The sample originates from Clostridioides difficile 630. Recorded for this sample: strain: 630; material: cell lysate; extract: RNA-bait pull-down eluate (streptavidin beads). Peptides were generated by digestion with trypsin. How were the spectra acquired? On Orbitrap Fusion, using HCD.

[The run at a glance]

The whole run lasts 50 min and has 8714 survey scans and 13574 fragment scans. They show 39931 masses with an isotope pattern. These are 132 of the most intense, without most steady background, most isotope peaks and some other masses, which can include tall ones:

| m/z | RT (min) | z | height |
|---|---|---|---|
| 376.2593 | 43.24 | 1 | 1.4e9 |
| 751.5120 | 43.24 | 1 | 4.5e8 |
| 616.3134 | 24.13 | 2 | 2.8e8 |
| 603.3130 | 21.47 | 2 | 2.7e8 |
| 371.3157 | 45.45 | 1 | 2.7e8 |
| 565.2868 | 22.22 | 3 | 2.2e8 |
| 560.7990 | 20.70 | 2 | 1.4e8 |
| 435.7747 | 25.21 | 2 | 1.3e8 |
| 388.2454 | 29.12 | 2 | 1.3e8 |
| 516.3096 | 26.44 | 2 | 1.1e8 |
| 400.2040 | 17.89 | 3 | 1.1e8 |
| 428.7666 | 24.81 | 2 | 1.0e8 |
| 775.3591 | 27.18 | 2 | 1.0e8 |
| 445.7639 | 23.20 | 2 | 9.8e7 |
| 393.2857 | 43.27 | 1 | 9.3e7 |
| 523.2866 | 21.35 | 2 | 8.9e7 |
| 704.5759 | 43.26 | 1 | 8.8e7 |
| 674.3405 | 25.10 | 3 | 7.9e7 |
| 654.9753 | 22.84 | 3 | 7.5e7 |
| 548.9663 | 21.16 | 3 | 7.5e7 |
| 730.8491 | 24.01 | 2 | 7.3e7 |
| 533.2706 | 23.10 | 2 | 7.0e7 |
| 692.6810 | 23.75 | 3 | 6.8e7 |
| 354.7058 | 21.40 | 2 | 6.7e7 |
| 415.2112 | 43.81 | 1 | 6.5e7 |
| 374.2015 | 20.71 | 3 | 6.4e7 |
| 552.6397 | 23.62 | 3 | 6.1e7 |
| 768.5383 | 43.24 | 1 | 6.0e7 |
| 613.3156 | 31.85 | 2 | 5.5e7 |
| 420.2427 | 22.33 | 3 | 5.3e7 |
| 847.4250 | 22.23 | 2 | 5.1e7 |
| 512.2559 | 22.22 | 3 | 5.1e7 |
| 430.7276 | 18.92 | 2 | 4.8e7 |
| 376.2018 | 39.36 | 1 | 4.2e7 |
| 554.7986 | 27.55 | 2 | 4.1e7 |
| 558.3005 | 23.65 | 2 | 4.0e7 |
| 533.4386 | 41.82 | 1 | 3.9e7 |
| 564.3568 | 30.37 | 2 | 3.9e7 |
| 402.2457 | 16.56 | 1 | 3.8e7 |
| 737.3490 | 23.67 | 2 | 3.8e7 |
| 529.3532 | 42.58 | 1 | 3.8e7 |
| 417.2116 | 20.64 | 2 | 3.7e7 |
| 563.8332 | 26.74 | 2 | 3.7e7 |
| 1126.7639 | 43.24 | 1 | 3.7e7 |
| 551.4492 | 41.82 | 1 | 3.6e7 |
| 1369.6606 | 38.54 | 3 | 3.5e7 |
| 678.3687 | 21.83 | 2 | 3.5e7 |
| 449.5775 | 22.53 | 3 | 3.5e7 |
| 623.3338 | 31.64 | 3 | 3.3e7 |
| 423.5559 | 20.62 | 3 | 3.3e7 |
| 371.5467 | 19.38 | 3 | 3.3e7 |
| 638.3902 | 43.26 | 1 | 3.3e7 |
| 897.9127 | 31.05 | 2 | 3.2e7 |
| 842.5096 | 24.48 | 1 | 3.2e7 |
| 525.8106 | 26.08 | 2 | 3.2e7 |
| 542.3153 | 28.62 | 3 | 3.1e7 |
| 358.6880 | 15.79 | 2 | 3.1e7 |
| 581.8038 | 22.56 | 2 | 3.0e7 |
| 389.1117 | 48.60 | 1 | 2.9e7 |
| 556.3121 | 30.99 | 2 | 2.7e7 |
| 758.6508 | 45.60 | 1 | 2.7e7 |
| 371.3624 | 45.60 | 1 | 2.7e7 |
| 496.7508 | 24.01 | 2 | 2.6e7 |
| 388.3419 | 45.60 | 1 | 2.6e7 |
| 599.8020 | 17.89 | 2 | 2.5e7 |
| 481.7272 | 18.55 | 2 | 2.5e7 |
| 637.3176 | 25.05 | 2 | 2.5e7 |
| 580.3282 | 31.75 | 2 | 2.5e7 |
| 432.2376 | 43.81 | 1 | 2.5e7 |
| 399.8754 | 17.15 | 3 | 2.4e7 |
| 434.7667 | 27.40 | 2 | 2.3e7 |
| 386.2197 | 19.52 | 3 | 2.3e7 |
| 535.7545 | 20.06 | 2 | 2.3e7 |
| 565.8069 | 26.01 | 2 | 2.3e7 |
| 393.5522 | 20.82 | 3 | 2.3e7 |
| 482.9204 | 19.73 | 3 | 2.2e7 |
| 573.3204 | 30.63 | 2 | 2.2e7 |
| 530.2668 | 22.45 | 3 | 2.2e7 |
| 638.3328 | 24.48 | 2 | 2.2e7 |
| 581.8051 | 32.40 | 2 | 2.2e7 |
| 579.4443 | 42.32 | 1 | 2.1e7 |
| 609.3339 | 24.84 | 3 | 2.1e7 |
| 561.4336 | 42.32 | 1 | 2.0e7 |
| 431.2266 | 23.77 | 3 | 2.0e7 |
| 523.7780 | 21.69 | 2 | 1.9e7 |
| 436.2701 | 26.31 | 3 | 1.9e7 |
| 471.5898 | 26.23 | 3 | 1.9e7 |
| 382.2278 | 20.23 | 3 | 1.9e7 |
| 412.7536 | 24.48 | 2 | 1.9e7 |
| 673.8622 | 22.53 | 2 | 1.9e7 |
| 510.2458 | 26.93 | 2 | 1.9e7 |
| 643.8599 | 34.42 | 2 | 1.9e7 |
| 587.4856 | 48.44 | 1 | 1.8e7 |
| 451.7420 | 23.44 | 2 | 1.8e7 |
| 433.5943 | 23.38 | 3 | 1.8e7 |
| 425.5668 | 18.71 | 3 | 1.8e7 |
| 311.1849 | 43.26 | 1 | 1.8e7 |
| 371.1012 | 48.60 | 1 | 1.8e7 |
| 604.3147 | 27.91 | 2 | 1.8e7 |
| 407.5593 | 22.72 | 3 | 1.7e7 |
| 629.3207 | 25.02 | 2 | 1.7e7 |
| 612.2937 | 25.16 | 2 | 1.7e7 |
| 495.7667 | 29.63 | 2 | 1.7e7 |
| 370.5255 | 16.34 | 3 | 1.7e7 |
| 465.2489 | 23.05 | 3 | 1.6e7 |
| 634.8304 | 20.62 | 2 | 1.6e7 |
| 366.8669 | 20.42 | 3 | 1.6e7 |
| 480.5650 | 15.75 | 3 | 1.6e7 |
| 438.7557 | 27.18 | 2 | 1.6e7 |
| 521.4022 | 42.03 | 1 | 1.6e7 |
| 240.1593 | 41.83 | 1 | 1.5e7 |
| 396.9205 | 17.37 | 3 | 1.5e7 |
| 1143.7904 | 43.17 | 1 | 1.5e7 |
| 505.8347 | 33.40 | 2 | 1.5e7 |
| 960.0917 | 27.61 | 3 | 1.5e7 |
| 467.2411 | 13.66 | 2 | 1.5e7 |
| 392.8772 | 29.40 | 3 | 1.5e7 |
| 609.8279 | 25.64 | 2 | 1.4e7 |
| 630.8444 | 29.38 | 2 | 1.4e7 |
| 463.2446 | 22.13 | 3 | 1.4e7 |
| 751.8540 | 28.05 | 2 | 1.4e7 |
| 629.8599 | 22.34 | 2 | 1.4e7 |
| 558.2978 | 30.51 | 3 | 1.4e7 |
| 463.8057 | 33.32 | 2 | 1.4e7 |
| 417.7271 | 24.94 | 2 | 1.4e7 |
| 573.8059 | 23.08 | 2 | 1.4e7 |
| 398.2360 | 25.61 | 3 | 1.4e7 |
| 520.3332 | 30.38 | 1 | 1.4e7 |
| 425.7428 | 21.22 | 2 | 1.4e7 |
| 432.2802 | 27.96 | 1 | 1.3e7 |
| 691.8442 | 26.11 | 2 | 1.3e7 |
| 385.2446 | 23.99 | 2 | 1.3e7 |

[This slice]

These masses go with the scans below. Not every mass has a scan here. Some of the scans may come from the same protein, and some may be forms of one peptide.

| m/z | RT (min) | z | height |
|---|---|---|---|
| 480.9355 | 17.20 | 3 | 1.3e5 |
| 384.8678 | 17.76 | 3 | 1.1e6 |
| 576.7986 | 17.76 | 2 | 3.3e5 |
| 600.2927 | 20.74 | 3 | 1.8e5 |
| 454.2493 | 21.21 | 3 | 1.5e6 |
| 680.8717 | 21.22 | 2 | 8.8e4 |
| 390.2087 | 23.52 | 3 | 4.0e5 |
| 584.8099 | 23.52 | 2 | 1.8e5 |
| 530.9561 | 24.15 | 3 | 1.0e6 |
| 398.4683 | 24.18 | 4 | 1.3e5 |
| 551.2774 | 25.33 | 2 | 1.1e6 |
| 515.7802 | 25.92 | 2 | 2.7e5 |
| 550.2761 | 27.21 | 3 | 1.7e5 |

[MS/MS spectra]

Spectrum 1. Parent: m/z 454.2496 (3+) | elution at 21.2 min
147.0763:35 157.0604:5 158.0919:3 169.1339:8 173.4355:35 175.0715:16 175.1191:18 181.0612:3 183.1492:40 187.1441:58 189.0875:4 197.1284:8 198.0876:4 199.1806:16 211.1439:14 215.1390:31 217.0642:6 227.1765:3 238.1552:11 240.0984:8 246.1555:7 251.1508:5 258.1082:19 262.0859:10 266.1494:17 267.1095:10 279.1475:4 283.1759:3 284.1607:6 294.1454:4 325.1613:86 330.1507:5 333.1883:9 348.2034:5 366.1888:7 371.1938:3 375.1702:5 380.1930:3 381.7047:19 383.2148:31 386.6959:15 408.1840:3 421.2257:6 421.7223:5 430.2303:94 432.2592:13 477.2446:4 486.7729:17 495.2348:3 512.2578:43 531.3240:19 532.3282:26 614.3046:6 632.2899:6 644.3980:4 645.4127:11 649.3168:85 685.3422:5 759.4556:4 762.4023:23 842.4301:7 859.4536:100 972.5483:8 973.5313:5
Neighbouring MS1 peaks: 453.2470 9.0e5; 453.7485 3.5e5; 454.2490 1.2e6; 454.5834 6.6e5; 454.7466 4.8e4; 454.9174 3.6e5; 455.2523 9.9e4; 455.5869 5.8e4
Peaks accounted for:
- y7, 859.4536
- y7^2, 430.2303
- y5^2, 325.1613
- y5, 649.3168
- int. TI-CO, 187.1441
- y4, 512.2578
- int. IP-CO, 183.1492
- a2, 147.0763
- int. TI, 215.1390
- y3, 383.2148
- y6, 762.4023
- b3-H2O, 258.1082
- y6^2, 381.7047
- y1, 175.1191
- y8^2, 486.7729
- int. II-CO, 199.1806
- b2, 175.0715
- int. IP, 211.1439
- int. HE, 267.1095
- int. TI-H2O, 197.1284
- y3-NH3, 366.1888
- y2, 246.1555
- y7-NH3, 842.4301
- y5-NH3, 632.2899
- y7-H2O^2, 421.2257
- int. PIHEH, 614.3046
- b2-H2O, 157.0604
- int. PIH, 348.2034
- int. PIHEHA, 685.3422
- int. IH, 251.1508
- int. PIHE, 477.2446
- int. ST, 189.0875
- b4-H2O, 371.1938
- y1-NH3, 158.0919
- int. II, 227.1765
- y4-NH3, 495.2348
- int. IHE, 380.1930
What it could be:
  SSTIIPIHEHAR	almost certain, 99%
Source protein: DUF2087 domain-containing protein (CD630_30260, Q184L5)
Likely also present: M(+15.99)NIVVGTR [z=2] - b2 262.0859, y3 333.1883, b3 375.1702, y4 432.2592, y5 531.3240

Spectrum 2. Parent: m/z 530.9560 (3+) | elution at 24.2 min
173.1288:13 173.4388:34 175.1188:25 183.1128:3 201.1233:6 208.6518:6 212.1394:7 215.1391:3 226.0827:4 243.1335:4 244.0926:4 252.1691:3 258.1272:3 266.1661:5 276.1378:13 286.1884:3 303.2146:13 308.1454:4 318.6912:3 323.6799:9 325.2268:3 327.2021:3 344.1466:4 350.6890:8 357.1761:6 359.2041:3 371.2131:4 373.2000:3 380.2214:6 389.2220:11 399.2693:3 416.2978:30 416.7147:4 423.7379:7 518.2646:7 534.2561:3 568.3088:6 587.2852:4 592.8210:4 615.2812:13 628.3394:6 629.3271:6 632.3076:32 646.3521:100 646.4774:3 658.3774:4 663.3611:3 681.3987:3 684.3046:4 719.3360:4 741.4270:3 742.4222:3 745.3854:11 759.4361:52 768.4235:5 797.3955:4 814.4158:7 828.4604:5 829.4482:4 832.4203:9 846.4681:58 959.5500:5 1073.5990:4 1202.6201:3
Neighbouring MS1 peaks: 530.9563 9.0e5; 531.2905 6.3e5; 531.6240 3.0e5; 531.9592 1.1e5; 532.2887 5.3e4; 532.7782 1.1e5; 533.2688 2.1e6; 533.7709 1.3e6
Peaks accounted for:
- y5, 646.3521
- y7, 846.4681
- y6, 759.4361
- b5, 632.3076
- y3, 416.2978
- y1, 175.1188
- y2, 303.2146
- int. LS-CO, 173.1288
- b5-NH3, 615.2812
- b2, 276.1378
- b6, 745.3854
- b3, 389.2220
- y5^2, 323.6799
- b7, 832.4203
- y7^2, 423.7379
- b2-CH4SO, 212.1394
- b4, 518.2646
- b7-H2O, 814.4158
- int. LS, 201.1233
- int. IEN, 357.1761
- y5-NH3, 629.3271
- y6^2, 380.2214
- y3^2, 208.6518
- y5-H2O, 628.3394
- b5-CH4SO, 568.3088
- y7-H2O, 828.4604
- b7-CH4SO, 768.4235
- y4^2, 266.1661
- y8, 959.5500
- int. EN, 244.0926
- y7-NH3, 829.4482
- b3-H2O, 371.2131
- b7^2, 416.7147
- int. EN-H2O, 226.0827
- y10-H2O^2, 592.8210
- b5-NH3^2, 308.1454
- int. IE, 243.1335
- y9, 1073.5990
- int. IDD, 344.1466
- int. IE-CO, 215.1391
- y2-NH3, 286.1884
- b6^2, 373.2000
- int. LS-H2O, 183.1128
- b2-H2O, 258.1272
- y3-NH3, 399.2693
- y6-H2O, 741.4270
What it could be:
  M(+15.99)KIENLSIDDIKR	almost certain, 99%
Source protein: DUF2087 domain-containing protein (CD630_30260, Q184L5)

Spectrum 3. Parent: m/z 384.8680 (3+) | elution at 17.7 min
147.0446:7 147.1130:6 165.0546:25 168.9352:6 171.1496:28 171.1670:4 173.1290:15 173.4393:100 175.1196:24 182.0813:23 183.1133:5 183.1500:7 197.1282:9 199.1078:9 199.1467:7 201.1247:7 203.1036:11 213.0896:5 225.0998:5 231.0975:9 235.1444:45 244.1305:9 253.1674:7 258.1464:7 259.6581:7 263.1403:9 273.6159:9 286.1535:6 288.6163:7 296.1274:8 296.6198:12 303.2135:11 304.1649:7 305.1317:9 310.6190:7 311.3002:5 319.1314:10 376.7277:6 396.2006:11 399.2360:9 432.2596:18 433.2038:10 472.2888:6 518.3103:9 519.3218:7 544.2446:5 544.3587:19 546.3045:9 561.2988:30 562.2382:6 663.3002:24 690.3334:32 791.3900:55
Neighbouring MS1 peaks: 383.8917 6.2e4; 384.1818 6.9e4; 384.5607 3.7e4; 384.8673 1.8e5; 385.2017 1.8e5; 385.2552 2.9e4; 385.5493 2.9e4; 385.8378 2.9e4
Peaks accounted for:
- y6, 791.3900
- a2, 235.1444
- y5, 690.3334
- y4, 561.2988
- y3, 432.2596
- y6^2, 396.2006
- y2, 303.2135
- b2, 263.1403
- y1, 147.1130
What it could be:
  YVVTEEERK	almost certain, 99%
Source protein: DUF2087 domain-containing protein (CD630_30260, Q184L5)

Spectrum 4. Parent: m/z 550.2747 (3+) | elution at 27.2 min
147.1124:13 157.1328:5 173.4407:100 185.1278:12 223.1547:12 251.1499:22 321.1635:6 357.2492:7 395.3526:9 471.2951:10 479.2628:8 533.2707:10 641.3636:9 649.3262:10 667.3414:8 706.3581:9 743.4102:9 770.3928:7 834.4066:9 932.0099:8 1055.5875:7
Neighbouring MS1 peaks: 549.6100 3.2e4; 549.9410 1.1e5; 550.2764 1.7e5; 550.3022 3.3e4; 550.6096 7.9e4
Peaks accounted for:
- b2, 251.1499
- y1, 147.1124
- a2, 223.1547
- b6-H2O, 649.3262
- y4, 471.2951
- y7, 834.4066
- y6-CH4SO, 641.3636
- b6, 667.3414
- b4, 479.2628
- y3, 357.2492
What it could be:
  HILDTSFESM(+15.99)NPLK picked at isotope +1	almost certain, 99%
Source protein: DUF2087 domain-containing protein (CD630_30260, Q184L5)

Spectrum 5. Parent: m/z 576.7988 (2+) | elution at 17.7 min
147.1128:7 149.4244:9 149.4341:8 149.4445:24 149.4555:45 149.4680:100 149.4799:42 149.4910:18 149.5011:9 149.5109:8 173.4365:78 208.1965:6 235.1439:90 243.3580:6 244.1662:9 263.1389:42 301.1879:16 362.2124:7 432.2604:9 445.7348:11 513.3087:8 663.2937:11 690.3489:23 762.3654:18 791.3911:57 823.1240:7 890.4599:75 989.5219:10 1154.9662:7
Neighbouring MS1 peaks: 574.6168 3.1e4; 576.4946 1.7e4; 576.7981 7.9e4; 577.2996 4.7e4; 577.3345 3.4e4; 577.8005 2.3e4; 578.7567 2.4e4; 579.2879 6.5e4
Same neutral mass as scan 3, at another charge and at about the same time. Recurring here: scan 3's b2, y1, y3, y5 and y6.
Peaks accounted for:
- a2, 235.1439
- y7, 890.4599
- y6, 791.3911
- b2, 263.1389
- y5, 690.3489
- y7^2, 445.7348
- y8, 989.5219
- y3, 432.2604
- b3, 362.2124
- y1, 147.1128
What it could be:
  YVVTEEERK	almost certain, 99%
Source protein: DUF2087 domain-containing protein (CD630_30260, Q184L5)

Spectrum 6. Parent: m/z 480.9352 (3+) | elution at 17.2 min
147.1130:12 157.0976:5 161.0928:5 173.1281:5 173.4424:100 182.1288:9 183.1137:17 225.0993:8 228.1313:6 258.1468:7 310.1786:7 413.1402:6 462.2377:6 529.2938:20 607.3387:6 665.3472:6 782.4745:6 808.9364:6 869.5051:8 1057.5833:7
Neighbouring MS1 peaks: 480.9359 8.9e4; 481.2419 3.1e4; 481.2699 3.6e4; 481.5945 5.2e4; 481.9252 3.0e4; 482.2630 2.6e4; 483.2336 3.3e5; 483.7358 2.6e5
Peaks accounted for:
- y9^2, 529.2938
- y1, 147.1130
- y7, 869.5051
- y2-NH3, 258.1468
- y9, 1057.5833
- y6, 782.4745
- b2, 228.1313
- y11^2, 607.3387
What it could be:
  QVGVSTSTIRHQK	highly likely, 90%
Source protein: DUF2087 domain-containing protein (CD630_30260, Q184L5)

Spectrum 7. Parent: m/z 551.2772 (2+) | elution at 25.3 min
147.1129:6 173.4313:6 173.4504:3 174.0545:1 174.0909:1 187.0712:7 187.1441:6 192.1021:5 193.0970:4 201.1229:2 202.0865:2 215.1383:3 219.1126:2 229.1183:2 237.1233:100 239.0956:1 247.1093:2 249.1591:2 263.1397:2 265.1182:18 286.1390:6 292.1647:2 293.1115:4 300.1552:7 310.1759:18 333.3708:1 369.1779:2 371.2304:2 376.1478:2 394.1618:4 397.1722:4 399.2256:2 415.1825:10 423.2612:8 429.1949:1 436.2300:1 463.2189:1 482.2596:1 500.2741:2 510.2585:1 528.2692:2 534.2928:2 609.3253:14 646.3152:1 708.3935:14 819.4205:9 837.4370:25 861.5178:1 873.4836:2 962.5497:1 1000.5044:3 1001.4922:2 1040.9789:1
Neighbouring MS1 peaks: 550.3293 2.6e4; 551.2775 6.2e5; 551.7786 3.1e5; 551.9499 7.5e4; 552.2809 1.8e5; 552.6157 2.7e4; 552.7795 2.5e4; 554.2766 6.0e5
Peaks accounted for:
- a2, 237.1233
- y7, 837.4370
- b2, 265.1182
- y2, 310.1759
- y5, 609.3253
- y6, 708.3935
- int. EVGE, 415.1825
- y7-H2O, 819.4205
- y3, 423.2612
- int. GEI, 300.1552
- int. GE, 187.0712
- int. EVG, 286.1390
- y1, 147.1129
- int. YE, 293.1115
- b3, 394.1618
- y8, 1000.5044
- int. VGEI, 399.2256
- y2-H2O, 292.1647
- y4-H2O, 534.2928
- int. EV, 229.1183
- int. EV-CO, 201.1229
- b3-H2O, 376.1478
- b2-H2O, 247.1093
- int. GEIY, 463.2189
What it could be:
  TYEVGEIYK	almost certain, 99%
Source protein: DUF2087 domain-containing protein (CD630_30260, Q184L5)

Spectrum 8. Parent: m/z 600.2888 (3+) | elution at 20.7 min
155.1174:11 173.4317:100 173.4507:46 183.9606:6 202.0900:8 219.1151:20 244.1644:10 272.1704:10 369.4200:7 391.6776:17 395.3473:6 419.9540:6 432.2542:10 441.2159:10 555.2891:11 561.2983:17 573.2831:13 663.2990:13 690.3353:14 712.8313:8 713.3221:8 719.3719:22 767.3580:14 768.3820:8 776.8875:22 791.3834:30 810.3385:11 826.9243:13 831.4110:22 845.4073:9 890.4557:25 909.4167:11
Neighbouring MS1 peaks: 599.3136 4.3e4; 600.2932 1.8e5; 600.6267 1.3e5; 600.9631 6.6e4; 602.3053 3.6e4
Compared with scan 5, the neutral mass is about 646.26 Da heavier. Recurring here: scan 5's y3, y5, y6 and y7. Moved by the same mass: scan 5's b2 to 909.4167 (b7 here).
Peaks accounted for:
- y6, 791.3834
- y7, 890.4557
- y11^2, 719.3719
- y12^2, 776.8875
- a2, 219.1151
- y4, 561.2983
- y5, 690.3353
- b7, 909.4167
- b6, 810.3385
- y3, 432.2542
- b7-CH4SO, 845.4073
- y12-NH3^2, 768.3820
What it could be:
  M(+15.99)VDERYVVTEEERK	highly likely, 90%
Source protein: DUF2087 domain-containing protein (CD630_30260, Q184L5)

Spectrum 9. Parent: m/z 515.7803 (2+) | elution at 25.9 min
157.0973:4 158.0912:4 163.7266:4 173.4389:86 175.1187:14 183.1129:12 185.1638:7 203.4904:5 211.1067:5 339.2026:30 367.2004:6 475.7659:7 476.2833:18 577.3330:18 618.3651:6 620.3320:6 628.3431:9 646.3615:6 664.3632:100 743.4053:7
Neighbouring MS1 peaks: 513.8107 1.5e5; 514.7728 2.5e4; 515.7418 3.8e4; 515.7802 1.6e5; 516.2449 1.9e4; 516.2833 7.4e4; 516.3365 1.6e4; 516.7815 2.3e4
Peaks accounted for:
- y6, 664.3632
- a4, 339.2026
- y4, 476.2833
- y5, 577.3330
- y1, 175.1187
- a2, 183.1129
- b4, 367.2004
- y6-H2O, 646.3615
- b2, 211.1067
- y1-NH3, 158.0912
- int. VG, 157.0973
What it could be:
  (-17.03)-QVGVSTSTIR	almost certain, 99%
Source protein: DUF2087 domain-containing protein (CD630_30260, Q184L5)

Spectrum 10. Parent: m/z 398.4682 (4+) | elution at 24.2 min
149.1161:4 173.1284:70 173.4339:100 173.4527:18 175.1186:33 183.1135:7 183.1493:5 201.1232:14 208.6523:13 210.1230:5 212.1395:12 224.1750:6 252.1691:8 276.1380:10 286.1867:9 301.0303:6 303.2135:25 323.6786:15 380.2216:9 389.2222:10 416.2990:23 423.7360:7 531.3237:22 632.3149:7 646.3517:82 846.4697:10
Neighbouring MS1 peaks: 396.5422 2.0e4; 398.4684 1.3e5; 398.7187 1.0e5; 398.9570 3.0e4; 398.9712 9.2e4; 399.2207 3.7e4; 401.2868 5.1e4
Same neutral mass as scan 2, in a different charge state and at about the same time. The peaks in common include that scan's y2, y3, y3^2, y5, y5^2, y6^2, y7 and y7^2.
Peaks accounted for:
- y5, 646.3517
- int. LS-CO, 173.1284
- y1, 175.1186
- y2, 303.2135
- y3, 416.2990
- y4, 531.3237
- y5^2, 323.6786
- int. LS, 201.1232
- y3^2, 208.6523
- b2-CH4SO, 212.1395
- y7, 846.4697
- b3, 389.2222
- b2, 276.1380
- y6^2, 380.2216
- y2-NH3, 286.1867
- b5, 632.3149
- int. LS-H2O, 183.1135
- y7^2, 423.7360
What it could be:
  M(+15.99)KIENLSIDDIKR	almost certain, 99%
Source protein: DUF2087 domain-containing protein (CD630_30260, Q184L5)

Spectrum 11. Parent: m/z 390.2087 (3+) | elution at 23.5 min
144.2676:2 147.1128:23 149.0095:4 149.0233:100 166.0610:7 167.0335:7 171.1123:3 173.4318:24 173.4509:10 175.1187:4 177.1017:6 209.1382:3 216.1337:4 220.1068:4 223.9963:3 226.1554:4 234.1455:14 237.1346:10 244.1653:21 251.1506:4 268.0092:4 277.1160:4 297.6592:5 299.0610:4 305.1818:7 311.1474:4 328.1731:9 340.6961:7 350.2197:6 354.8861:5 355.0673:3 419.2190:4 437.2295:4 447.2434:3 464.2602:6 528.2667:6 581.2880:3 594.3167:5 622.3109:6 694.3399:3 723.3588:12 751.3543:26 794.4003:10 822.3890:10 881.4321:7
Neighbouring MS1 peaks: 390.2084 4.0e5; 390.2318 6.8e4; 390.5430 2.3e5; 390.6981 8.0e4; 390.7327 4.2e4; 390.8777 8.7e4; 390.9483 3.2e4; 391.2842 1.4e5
Peaks accounted for:
- y1, 147.1128
- y2, 234.1455
- y3, 305.1818
- y9^2, 528.2667
- y2-H2O, 216.1337
- y5, 581.2880
- b2, 171.1123
What it could be:
  IGNRFFEASK	highly likely, 90%
Source protein: DUF2087 domain-containing protein (CD630_30260, Q184L5)

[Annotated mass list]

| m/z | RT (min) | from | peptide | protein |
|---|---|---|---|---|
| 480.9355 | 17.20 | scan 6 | QVGVSTSTIRHQK | DUF2087 domain-containing protein (Q184L5) |
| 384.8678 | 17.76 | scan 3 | YVVTEEERK | DUF2087 domain-containing protein (Q184L5) |
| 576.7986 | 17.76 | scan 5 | YVVTEEERK | DUF2087 domain-containing protein (Q184L5) |
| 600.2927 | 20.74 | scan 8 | M(+15.99)VDERYVVTEEERK | DUF2087 domain-containing protein (Q184L5) |
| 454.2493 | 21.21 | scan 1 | SSTIIPIHEHAR | DUF2087 domain-containing protein (Q184L5) |
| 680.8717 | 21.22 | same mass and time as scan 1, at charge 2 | SSTIIPIHEHAR | DUF2087 domain-containing protein (Q184L5) |
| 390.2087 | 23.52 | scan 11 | IGNRFFEASK | DUF2087 domain-containing protein (Q184L5) |
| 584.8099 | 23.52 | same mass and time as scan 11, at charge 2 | IGNRFFEASK | DUF2087 domain-containing protein (Q184L5) |
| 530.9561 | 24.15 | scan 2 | M(+15.99)KIENLSIDDIKR | DUF2087 domain-containing protein (Q184L5) |
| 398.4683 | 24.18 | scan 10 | M(+15.99)KIENLSIDDIKR | DUF2087 domain-containing protein (Q184L5) |
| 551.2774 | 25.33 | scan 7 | TYEVGEIYK | DUF2087 domain-containing protein (Q184L5) |
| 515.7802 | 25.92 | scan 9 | (-17.03)-QVGVSTSTIR | DUF2087 domain-containing protein (Q184L5) |
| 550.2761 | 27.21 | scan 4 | HILDTSFESM(+15.99)NPLK picked at isotope +1 | DUF2087 domain-containing protein (Q184L5) |

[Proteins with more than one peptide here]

- Scans 1, 2, 3, 4, 5, 6, 7, 8, 9, 10 and 11: 9 peptides of DUF2087 domain-containing protein (CD630_30260, Q184L5). These scans cover residues 1-13, 32-50, 100-112 and 140-179 of its 248 residues.